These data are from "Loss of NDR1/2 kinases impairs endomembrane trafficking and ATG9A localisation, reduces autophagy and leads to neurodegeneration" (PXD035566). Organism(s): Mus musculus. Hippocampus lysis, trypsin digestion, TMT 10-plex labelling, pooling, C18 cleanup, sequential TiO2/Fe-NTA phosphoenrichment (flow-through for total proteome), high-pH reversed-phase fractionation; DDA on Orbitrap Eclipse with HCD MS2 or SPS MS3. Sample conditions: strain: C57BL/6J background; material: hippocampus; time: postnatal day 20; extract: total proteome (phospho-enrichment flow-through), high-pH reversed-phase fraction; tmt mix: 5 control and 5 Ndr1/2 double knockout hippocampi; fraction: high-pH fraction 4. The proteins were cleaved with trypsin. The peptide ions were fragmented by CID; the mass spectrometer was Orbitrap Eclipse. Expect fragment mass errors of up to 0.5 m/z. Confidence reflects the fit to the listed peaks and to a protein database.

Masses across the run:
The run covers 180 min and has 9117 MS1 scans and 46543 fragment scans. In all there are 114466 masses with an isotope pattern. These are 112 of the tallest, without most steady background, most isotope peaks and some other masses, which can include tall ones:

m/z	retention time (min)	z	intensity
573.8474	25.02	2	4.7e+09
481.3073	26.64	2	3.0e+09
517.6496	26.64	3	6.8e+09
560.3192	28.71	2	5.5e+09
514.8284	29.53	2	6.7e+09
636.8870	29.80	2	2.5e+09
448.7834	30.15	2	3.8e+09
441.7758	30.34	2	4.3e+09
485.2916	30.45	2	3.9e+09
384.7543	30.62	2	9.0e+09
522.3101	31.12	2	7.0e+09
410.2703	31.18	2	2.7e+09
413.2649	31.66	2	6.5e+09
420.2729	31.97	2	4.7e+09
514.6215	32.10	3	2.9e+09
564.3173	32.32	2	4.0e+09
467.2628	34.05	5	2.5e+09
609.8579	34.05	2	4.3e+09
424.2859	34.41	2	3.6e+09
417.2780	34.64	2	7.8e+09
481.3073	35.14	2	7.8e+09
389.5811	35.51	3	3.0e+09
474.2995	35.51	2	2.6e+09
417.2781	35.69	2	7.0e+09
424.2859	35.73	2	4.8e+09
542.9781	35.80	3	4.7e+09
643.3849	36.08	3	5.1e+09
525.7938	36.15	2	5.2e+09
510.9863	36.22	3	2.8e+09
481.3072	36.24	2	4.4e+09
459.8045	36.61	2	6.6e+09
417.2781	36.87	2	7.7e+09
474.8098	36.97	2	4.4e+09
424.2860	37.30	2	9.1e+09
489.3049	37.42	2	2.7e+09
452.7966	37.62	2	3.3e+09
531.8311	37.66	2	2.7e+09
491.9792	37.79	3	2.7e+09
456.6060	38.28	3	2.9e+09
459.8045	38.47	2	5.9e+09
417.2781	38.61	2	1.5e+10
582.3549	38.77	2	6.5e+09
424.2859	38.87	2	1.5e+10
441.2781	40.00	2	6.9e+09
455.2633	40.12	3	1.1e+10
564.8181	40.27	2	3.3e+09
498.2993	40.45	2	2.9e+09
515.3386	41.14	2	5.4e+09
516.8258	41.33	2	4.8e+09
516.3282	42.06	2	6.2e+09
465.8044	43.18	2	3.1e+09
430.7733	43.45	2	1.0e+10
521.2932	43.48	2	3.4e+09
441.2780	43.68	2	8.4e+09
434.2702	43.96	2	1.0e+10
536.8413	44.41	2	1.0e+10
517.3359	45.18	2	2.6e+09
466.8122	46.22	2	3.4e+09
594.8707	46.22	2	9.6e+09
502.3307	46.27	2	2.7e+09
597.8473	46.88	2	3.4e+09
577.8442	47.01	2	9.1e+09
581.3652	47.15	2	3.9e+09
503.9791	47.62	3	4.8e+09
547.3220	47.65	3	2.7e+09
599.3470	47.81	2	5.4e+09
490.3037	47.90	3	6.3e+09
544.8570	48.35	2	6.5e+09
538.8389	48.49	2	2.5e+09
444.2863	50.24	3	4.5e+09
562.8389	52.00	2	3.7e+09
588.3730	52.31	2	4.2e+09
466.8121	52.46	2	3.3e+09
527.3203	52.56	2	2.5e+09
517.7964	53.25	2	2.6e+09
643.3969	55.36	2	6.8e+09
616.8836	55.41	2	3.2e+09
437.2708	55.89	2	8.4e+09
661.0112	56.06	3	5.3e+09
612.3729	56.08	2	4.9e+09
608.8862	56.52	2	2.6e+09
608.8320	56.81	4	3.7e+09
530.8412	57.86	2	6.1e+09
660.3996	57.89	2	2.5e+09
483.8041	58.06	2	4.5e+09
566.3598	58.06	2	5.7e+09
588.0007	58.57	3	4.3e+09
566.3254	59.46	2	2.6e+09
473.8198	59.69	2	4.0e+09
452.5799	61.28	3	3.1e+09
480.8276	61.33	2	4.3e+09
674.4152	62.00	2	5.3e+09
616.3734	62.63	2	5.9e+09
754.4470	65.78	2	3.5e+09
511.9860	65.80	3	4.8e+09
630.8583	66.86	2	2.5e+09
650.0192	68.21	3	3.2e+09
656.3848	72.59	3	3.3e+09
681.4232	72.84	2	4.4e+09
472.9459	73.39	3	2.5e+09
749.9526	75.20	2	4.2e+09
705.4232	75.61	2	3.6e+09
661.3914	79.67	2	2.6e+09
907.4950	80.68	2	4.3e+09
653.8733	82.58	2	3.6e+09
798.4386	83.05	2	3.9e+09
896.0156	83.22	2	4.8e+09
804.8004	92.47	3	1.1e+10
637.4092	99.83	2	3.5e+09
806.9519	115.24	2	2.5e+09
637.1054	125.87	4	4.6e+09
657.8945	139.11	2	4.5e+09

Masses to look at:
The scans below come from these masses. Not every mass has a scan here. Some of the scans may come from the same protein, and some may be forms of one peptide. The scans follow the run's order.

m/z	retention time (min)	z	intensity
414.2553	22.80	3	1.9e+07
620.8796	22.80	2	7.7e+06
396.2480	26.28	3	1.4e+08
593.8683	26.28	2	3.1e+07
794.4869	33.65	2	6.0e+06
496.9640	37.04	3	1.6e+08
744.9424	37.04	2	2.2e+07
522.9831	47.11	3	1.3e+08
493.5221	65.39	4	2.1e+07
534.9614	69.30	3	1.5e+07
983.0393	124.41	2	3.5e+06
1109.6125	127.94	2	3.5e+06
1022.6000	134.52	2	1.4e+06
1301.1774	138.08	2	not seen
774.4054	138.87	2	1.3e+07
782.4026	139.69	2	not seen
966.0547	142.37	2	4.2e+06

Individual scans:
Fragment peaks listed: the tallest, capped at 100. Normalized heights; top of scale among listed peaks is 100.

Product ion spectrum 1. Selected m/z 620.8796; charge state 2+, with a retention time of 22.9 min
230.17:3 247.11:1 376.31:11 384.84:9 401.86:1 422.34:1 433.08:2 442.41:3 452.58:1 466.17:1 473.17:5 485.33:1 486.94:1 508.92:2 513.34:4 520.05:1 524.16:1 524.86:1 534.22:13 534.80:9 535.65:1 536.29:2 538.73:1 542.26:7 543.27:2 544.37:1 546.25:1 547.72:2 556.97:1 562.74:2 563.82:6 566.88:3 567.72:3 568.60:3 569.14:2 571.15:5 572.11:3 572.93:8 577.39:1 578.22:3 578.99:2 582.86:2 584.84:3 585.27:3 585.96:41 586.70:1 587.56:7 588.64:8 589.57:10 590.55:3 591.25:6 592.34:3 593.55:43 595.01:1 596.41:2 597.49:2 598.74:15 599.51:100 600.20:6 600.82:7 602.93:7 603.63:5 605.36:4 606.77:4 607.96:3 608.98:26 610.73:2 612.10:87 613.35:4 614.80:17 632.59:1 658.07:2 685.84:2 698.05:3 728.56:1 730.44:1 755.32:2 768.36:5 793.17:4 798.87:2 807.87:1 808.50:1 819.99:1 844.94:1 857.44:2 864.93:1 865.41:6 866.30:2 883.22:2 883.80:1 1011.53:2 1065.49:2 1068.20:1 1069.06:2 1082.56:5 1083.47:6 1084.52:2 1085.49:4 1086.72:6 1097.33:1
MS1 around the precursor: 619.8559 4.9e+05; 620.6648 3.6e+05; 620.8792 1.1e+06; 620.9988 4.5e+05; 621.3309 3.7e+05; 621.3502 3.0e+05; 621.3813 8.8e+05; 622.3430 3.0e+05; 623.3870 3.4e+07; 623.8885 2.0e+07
Best match: [TMT6plex]-AGDRVHK[TMT6plex] (confidence 85%)
Assignments:
376.31 y1
513.34 y2
768.36 y4
384.84 y4++
442.41 y5++
473.17 b3
612.10 prec-H2O++

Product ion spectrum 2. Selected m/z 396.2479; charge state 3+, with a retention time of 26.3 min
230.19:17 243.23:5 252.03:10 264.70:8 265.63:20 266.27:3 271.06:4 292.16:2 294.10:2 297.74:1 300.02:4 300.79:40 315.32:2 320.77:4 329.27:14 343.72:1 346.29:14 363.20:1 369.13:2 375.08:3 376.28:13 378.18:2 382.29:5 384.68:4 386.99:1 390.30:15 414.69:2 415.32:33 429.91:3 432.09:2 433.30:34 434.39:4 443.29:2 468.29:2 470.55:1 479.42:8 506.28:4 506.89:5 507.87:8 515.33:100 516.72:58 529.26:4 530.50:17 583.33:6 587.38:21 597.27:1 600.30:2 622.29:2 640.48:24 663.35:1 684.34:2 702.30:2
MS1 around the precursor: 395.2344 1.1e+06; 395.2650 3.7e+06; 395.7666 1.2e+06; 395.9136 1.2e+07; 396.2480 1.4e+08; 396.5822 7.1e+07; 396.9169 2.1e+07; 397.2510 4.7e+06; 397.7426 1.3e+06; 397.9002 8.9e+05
Best match: [TMT6plex]-VRDGPGK[TMT6plex] (confidence 99%)
Assignments:
376.28 y1
433.30 y2
530.50 y3
265.63 y3++
587.38 y4
294.10 y4++
429.91 y6++
329.27 b1
243.23 b2++
600.30 b3
300.79 b3++
415.32 y2-H2O
583.33 b3-NH3
390.30 prec-H2O+++
434.39 y2 isotope

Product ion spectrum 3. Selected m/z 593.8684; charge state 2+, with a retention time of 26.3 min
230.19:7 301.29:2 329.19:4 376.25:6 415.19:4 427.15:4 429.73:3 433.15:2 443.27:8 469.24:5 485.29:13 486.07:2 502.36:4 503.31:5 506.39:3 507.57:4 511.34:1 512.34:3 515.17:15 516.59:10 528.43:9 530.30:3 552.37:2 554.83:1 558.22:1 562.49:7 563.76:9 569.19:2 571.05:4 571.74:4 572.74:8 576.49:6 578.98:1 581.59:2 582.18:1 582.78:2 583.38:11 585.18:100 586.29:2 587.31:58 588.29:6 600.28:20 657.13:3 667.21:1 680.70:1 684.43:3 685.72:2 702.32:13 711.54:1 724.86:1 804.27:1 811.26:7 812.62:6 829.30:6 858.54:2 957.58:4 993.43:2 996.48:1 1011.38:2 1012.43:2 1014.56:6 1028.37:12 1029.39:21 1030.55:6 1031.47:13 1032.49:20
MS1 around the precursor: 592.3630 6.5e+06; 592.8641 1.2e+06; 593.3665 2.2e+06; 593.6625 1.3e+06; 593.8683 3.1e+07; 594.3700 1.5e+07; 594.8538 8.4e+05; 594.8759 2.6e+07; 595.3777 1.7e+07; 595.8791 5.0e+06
Same neutral mass as scan 2, in a different charge state and at about the same time. Shared peaks include scan 2's b1, b3, y1, y3, y4 and y6++.
Best match: [TMT6plex]-VRDGPGK[TMT6plex] (confidence 99%)
Assignments:
376.25 y1
530.30 y3
587.31 y4
702.32 y5
429.73 y6++
329.19 b1
485.29 b2
600.28 b3
811.26 b6
415.19 y2-H2O
512.34 y3-H2O
684.43 y5-H2O
583.38 b3-NH3
585.18 prec-H2O++
588.29 y4 isotope

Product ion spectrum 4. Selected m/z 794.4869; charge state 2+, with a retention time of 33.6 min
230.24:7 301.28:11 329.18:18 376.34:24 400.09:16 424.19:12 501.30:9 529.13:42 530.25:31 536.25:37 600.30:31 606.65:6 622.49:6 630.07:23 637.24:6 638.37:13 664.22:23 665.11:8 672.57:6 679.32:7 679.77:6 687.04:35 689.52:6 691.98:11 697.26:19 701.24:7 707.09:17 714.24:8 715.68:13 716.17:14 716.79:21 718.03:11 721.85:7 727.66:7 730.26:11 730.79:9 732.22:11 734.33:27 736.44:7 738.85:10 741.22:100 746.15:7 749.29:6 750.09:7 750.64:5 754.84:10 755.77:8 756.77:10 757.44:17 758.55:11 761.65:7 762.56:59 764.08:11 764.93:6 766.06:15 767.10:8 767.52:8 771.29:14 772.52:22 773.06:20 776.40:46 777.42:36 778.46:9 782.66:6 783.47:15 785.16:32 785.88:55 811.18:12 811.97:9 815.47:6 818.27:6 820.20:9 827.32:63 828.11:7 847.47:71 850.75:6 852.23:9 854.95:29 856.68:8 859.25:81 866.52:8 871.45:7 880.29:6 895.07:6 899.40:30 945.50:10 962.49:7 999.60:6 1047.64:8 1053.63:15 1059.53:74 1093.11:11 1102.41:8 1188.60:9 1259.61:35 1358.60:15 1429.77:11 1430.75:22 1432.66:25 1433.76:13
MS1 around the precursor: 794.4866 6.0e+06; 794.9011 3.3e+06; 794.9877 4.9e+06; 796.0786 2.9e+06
Best match: [TMT6plex]-VAEPDNK[TMT6plex]K[TMT6plex] (confidence 99%)
Assignments:
376.34 y1
847.47 y3
962.49 y4
1059.53 y5
1188.60 y6
1259.61 y7
329.18 b1
400.09 b2
529.13 b3
741.22 b5
945.50 y4-NH3
301.28 a1
501.30 a3
785.16 prec-H2O++

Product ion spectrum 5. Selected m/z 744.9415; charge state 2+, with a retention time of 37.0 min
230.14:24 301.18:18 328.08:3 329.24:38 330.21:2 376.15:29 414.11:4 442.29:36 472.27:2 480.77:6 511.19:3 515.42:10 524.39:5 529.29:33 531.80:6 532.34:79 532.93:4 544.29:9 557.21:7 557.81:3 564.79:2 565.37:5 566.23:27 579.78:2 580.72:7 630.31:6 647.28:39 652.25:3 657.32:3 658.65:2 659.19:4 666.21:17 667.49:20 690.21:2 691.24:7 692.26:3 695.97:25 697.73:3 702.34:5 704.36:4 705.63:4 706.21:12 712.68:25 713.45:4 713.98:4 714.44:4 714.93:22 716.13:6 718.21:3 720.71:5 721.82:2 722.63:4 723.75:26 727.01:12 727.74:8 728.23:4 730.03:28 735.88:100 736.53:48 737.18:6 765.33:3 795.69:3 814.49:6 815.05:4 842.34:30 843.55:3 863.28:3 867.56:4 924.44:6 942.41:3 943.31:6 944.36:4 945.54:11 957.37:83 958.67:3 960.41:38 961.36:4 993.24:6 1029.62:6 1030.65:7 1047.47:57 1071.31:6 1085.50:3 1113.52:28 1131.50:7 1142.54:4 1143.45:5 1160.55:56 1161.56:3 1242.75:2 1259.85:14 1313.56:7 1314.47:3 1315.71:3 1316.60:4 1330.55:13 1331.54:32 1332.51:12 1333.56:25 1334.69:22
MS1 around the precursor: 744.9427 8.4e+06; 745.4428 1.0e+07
Best match: [TMT6plex]-VISPSEDRK[TMT6plex] (confidence 99%)
Assignments:
376.15 y1
532.34 y2
647.28 y3
960.41 y6
1047.47 y7
1160.55 y8
580.72 y8++
329.24 b1
442.29 b2
529.29 b3
842.34 b6
957.37 b7
1113.52 b8
630.31 y3-NH3
942.41 y6-H2O
1142.54 y8-H2O
511.19 b3-H2O
301.18 a1
1085.50 a8
735.88 prec-H2O++
961.36 y6 isotope
1161.56 y8 isotope

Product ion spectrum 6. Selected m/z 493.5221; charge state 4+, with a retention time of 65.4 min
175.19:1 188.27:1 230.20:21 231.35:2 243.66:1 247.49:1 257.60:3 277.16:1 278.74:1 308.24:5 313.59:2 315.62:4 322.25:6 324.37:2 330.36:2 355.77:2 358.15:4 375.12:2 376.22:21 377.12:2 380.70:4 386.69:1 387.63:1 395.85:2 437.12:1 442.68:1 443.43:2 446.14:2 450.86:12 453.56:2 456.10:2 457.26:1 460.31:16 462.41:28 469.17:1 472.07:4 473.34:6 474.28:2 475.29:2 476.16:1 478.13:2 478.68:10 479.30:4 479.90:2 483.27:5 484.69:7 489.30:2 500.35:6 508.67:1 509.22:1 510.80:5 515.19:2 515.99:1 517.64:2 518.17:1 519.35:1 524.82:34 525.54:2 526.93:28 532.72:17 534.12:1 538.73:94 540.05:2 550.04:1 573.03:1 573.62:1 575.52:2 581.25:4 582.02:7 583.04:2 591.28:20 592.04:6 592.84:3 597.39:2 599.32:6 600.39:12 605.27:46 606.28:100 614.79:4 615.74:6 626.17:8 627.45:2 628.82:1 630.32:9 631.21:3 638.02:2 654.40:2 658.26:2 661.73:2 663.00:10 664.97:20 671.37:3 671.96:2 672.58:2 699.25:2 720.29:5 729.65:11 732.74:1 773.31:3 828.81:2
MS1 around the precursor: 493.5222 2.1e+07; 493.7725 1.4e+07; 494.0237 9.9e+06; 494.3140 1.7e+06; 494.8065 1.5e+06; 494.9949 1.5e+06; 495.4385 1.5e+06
Best match: [TMT6plex]-QREFEEYIRDK[TMT6plex] (confidence 99%)
Assignments:
376.22 y1
462.41 y5++
526.93 y6++
591.28 y7++
664.97 y8++
729.65 y9++
538.73 y10+++
460.31 b5++
524.82 b6++
606.28 b7++
663.00 b8++
630.32 y3-NH3
532.72 b10+++ or y10-H2O+++
377.12 y1 isotope
631.21 y3-NH3 isotope

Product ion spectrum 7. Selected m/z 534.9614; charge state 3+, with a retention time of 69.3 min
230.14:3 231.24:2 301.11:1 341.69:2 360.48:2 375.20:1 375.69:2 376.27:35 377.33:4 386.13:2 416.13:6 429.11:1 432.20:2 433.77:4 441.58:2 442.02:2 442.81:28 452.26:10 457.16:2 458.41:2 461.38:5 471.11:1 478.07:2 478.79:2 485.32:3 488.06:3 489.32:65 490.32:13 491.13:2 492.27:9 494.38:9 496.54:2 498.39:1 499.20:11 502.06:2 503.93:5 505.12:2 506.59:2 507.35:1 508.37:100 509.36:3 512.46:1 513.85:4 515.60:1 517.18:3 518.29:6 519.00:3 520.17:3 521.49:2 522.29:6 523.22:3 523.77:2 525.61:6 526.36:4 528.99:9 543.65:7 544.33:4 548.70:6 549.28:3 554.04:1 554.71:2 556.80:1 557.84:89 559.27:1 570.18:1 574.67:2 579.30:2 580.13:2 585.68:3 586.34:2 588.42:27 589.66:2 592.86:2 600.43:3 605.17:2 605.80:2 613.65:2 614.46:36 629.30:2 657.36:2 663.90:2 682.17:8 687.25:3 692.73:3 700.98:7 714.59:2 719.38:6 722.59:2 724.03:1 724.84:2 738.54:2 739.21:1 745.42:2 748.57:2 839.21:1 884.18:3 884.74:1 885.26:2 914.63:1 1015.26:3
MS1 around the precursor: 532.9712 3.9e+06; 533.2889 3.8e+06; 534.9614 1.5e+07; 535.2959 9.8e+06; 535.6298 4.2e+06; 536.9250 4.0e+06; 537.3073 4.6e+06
Best match: [TMT6plex]-HDEAW[Oxidation]MVLK[TMT6plex] (confidence 90%)
Assignments:
376.27 y1
489.32 y2
588.42 y3
719.38 y4
461.38 y5++
442.81 b5++
508.37 b6++
557.84 b7++
614.46 b8++
452.26 y5-H2O++
499.20 b6-H2O++
528.99 prec-H2O+++
377.33 y1 isotope
490.32 y2 isotope

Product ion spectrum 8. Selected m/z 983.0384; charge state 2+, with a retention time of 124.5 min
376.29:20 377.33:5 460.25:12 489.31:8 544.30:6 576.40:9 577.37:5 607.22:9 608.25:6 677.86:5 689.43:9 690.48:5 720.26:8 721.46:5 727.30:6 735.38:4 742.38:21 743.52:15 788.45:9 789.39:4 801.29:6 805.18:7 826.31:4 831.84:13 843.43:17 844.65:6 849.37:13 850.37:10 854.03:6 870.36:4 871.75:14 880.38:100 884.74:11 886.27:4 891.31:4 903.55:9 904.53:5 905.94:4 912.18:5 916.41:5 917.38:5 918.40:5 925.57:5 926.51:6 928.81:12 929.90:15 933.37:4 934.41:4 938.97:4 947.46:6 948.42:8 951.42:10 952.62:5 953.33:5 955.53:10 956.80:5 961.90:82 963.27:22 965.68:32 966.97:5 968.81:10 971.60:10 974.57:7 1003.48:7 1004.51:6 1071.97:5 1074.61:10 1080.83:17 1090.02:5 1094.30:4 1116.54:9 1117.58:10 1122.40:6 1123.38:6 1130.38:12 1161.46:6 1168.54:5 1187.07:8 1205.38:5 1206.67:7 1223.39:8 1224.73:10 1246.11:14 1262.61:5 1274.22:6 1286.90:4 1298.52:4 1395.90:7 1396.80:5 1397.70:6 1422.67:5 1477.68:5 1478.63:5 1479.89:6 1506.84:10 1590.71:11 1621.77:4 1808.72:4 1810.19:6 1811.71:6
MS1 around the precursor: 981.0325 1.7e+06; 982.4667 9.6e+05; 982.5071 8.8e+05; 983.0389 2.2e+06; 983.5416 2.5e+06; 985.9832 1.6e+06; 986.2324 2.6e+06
Best match: [TMT6plex]-DDFIELC[Carbamidomethyl]TPGVIK[TMT6plex] (confidence 90%)
Assignments:
376.29 y1
489.31 y2
742.38 y5
843.43 y6
1003.48 y7
1116.54 y8
460.25 b2
607.22 b3
720.26 b4
849.37 b5
1122.40 b7
1223.39 b8
377.33 y1 isotope

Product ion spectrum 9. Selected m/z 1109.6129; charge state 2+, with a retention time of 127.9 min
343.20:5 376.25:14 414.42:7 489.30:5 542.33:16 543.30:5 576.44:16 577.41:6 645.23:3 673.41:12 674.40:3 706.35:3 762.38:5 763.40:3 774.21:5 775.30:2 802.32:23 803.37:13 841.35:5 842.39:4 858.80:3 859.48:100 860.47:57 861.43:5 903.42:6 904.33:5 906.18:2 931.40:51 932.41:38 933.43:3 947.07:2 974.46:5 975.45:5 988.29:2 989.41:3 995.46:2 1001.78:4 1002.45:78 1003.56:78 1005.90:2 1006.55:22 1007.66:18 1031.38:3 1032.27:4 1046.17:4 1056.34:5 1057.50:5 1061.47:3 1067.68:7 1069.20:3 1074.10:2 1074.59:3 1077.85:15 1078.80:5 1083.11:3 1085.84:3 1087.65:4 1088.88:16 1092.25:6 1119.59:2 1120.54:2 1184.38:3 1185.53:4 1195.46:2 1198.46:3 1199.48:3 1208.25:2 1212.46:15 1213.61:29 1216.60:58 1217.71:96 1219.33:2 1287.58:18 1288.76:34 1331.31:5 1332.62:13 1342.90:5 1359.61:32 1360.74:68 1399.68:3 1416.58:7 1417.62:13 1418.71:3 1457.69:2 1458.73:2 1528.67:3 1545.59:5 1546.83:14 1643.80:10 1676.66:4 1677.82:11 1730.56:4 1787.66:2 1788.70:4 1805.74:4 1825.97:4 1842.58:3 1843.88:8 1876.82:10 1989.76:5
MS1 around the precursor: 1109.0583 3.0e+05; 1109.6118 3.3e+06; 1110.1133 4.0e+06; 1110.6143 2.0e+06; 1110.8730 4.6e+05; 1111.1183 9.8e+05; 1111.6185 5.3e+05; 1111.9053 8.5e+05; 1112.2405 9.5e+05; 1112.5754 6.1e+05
Best match: [TMT6plex]-LAQMEEAPLFPGESIK[TMT6plex] (confidence 99%)
Assignments:
376.25 y1
489.30 y2
576.44 y3
762.38 y5
859.48 y6
1006.55 y7
1119.59 y8
1216.60 y9
1287.58 y10
343.20 b1
542.33 b3
673.41 b4
802.32 b5
931.40 b6
1002.45 b7
1212.46 b9
1359.61 b10
841.35 y6-H2O
989.41 y7-NH3
1399.68 y11-NH3
1528.67 y12-NH3
645.23 a4
903.42 a6
974.46 a7
543.30 b3 isotope
577.41 y3 isotope
674.40 b4 isotope
763.40 y5 isotope
803.37 b5 isotope
860.47 y6 isotope
932.41 b6 isotope

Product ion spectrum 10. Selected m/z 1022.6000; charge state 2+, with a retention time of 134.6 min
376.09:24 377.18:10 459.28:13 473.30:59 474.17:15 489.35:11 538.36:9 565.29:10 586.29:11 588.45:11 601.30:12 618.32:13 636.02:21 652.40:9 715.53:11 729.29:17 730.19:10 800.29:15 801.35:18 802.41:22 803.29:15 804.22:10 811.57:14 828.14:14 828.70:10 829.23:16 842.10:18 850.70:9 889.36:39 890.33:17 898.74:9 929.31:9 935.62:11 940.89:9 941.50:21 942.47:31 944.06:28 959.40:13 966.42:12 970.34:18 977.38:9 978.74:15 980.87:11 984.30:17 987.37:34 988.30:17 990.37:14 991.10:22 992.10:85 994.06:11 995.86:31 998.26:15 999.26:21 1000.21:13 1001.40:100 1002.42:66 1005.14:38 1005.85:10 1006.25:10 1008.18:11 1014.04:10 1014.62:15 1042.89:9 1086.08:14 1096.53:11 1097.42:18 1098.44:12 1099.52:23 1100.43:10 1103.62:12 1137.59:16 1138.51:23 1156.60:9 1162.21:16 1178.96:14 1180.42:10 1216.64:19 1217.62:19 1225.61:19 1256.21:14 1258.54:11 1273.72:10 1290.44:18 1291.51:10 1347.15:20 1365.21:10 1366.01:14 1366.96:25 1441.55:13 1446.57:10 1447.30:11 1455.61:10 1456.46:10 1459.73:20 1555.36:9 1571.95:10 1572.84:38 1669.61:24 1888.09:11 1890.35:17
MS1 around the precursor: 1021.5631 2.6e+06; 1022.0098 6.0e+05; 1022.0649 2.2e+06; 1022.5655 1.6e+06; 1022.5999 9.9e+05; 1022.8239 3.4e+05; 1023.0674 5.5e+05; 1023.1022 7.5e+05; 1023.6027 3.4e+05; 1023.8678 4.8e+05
Best match: [TMT6plex]-LEEQVLTISSEIPK[TMT6plex] (confidence 99%)
Assignments:
376.09 y1
473.30 y2
586.29 y3
802.41 y5
889.36 y6
1103.62 y8
1216.64 y9
1572.84 y12
601.30 b3
729.29 b4
941.50 b6
1137.59 b8-H2O
1225.61 b9-NH3
474.17 y2 isotope
730.19 b4 isotope
803.29 y5 isotope
890.33 y6 isotope

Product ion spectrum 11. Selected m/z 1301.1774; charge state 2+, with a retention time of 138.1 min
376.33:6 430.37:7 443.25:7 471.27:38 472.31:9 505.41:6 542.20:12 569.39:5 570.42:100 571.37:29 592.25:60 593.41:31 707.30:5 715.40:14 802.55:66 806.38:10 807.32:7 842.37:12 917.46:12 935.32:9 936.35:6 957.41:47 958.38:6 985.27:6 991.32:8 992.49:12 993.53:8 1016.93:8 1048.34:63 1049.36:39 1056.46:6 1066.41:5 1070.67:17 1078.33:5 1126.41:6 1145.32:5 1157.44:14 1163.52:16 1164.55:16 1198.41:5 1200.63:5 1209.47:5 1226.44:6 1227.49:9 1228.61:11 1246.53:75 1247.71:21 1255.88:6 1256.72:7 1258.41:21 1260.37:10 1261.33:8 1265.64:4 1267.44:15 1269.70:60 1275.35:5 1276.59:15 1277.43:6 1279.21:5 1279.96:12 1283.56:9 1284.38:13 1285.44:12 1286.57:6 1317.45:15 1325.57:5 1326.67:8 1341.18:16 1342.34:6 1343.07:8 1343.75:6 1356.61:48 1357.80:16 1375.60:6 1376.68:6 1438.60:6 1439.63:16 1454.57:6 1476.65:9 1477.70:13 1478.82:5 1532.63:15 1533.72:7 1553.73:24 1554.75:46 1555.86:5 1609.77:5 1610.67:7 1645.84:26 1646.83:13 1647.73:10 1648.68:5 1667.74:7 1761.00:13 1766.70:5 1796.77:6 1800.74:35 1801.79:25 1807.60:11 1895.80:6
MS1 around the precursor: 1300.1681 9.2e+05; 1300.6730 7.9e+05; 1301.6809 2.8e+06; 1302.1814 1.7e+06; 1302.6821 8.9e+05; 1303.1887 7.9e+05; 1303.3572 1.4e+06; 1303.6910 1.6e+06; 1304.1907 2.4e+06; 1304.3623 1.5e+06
Best match: [TMT6plex]-QLVPQC[Carbamidomethyl]GLTVIDLEVDGTC[Carbamidomethyl]VR (confidence 99%)
Assignments:
592.25 y5
707.30 y6
806.38 y7
935.32 y8
1048.34 y9
1163.52 y10
1276.59 y11
1375.60 y12
1476.65 y13
1646.83 y15
1016.93 y18++
471.27 b2
570.42 b3
1325.57 b10
1553.73 b12
917.46 y8-H2O
1209.47 b9-NH3
443.25 a2
542.20 a3
472.31 b2 isotope
571.37 b3 isotope
593.41 y5 isotope
807.32 y7 isotope
936.35 y8 isotope
1049.36 y9 isotope
1277.43 y11 isotope
1376.68 y12 isotope
1647.73 y15 isotope

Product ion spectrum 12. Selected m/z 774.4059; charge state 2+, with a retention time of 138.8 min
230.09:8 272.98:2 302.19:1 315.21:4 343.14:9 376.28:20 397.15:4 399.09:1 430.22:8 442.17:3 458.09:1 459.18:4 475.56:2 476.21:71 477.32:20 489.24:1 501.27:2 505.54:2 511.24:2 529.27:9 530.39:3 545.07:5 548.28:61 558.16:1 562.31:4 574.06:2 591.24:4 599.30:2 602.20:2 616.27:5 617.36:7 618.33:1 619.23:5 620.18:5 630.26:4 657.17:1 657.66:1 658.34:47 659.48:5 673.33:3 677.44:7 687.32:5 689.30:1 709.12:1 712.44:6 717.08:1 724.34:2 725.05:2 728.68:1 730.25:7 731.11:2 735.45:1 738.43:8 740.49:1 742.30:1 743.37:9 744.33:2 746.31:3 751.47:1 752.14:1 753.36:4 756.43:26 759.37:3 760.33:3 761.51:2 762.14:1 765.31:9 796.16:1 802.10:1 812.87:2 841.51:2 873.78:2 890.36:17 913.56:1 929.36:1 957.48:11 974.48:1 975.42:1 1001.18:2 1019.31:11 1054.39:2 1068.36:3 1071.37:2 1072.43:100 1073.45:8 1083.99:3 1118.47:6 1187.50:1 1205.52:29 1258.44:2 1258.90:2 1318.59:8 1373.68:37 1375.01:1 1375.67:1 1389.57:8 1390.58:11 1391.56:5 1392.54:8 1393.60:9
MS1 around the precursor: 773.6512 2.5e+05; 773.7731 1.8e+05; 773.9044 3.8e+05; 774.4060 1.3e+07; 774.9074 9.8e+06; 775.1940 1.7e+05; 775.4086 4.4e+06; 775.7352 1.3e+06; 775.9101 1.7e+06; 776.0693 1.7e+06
Best match: [TMT6plex]-LSVEIWDWDR (confidence 99%)
Assignments:
476.21 y3
591.24 y4
890.36 y6
1019.31 y7
1118.47 y8
1205.52 y9
343.14 b1
430.22 b2
529.27 b3
658.34 b4
957.48 b6
1072.43 b7
1373.68 b9
459.18 y3-NH3
759.37 y5-H2O
760.33 y5-NH3
511.24 b3-H2O
753.36 b5-H2O
315.21 a1
501.27 a3
630.26 a4
743.37 a5
765.31 prec-H2O++
477.32 y3 isotope
530.39 b3 isotope
659.48 b4 isotope
761.51 y5-NH3 isotope
1073.45 b7 isotope

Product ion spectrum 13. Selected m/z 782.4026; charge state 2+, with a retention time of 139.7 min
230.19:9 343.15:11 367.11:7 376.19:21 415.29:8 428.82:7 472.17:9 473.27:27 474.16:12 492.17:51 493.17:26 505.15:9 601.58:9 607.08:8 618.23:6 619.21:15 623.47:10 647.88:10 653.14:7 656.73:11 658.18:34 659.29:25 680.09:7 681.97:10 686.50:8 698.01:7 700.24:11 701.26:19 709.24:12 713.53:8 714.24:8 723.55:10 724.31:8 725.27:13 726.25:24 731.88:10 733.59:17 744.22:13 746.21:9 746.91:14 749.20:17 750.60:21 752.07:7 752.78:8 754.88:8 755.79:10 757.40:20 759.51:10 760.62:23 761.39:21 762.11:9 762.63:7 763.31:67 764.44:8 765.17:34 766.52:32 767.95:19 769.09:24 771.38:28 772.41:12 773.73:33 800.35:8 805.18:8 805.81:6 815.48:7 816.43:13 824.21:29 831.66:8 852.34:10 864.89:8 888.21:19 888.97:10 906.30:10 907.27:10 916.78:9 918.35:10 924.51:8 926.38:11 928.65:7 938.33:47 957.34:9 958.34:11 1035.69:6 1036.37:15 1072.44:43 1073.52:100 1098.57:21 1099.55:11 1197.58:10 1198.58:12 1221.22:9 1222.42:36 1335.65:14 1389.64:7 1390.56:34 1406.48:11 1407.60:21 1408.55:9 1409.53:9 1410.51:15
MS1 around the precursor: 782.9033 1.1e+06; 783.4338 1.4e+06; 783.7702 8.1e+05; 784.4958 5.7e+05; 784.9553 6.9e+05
Best match: [TMT6plex]-LSVEIWDW[Oxidation]DR (confidence 40%)
Assignments:
492.17 y3
607.08 y4
906.30 y6
343.15 b1
658.18 b4
771.38 b5
957.34 b6
1072.44 b7
1389.64 b9
773.73 prec-H2O++
772.41 b5 isotope

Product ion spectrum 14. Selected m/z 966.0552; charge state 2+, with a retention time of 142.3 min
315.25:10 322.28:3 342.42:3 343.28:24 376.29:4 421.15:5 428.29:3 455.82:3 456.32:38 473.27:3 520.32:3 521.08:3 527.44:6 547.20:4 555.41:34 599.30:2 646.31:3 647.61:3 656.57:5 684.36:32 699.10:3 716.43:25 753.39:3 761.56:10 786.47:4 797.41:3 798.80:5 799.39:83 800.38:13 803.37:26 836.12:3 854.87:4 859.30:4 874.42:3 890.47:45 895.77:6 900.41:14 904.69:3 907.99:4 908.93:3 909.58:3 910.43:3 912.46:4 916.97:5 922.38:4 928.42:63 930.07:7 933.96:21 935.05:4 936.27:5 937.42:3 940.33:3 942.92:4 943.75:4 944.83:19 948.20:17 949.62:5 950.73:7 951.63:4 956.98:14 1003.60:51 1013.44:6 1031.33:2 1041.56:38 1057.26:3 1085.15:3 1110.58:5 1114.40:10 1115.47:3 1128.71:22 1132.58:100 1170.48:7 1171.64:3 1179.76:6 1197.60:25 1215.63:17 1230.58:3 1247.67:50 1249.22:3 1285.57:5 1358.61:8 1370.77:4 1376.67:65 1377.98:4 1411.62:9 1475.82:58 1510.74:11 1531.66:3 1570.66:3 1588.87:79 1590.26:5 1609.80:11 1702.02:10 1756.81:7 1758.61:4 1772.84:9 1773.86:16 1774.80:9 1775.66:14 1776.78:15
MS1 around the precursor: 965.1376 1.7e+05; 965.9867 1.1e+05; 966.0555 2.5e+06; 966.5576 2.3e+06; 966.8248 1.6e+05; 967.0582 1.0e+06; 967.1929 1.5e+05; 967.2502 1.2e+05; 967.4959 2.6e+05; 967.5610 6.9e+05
Best match: [TMT6plex]-ILVEDELSSPVVVFR (confidence 99%)
Assignments:
322.28 y2
421.15 y3
520.32 y4
716.43 y6
803.37 y7
890.47 y8
1003.60 y9
1132.58 y10
1247.67 y11
1376.67 y12
1475.82 y13
1588.87 y14
343.28 b1
456.32 b2
555.41 b3
684.36 b4
799.39 b5
928.42 b6
1041.56 b7
1128.71 b8
1215.63 b9
1411.62 b11
1510.74 b12
1609.80 b13
786.47 y7-NH3
1230.58 y11-NH3
1358.61 y12-H2O
910.43 b6-H2O
1110.58 b8-H2O
1197.60 b9-H2O
315.25 a1
428.29 a2
527.44 a3
900.41 a6
956.98 prec-H2O++
800.38 b5 isotope

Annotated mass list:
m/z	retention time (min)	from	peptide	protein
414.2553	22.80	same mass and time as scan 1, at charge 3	[TMT6plex]-AGDRVHK[TMT6plex]	Usp5
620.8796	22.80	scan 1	[TMT6plex]-AGDRVHK[TMT6plex]	Usp5
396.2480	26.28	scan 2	[TMT6plex]-VRDGPGK[TMT6plex]	Usp5
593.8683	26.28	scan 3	[TMT6plex]-VRDGPGK[TMT6plex]	Usp5
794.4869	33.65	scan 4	[TMT6plex]-VAEPDNK[TMT6plex]K[TMT6plex]	Top1
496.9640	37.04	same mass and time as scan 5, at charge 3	[TMT6plex]-VISPSEDRK[TMT6plex]	Prkca
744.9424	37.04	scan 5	[TMT6plex]-VISPSEDRK[TMT6plex]	Prkca
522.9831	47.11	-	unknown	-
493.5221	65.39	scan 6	[TMT6plex]-QREFEEYIRDK[TMT6plex]	Tcerg1
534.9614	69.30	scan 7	[TMT6plex]-HDEAW[Oxidation]MVLK[TMT6plex]	Sv2a
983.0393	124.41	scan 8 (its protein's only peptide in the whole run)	[TMT6plex]-DDFIELC[Carbamidomethyl]TPGVIK[TMT6plex]	Nr3c1 (rests on one peptide)
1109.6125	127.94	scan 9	[TMT6plex]-LAQMEEAPLFPGESIK[TMT6plex]	Mtmr1
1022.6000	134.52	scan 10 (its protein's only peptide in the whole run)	[TMT6plex]-LEEQVLTISSEIPK[TMT6plex]	Rint1 (rests on one peptide)
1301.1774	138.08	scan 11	[TMT6plex]-QLVPQC[Carbamidomethyl]GLTVIDLEVDGTC[Carbamidomethyl]VR	Pdxdc1
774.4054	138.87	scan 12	[TMT6plex]-LSVEIWDWDR	Prkca
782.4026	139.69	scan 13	[TMT6plex]-LSVEIWDW[Oxidation]DR (only a guess)	Prkca, if the peptide is right
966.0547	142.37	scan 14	[TMT6plex]-ILVEDELSSPVVVFR	Pdxdc1

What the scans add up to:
- Scans 1, 2 and 3: 2 peptides of Ubiquitin carboxyl-terminal hydrolase 5 (Usp5, P56399). These scans cover residues 21-27 and 794-800 of its 858 residues.
- Scans 5 and 12: 2 peptides of Protein kinase C (Prkca, Q4VA93). These scans cover residues 240-249 and 317-325 of its 672 residues. Scan 13 may belong here too.
- Scans 11 and 14: 2 peptides of Pyridoxal-dependent decarboxylase domain-containing protein 1 (Pdxdc1, Q99K01). These scans cover residues 379-393 and 438-458 of its 787 residues.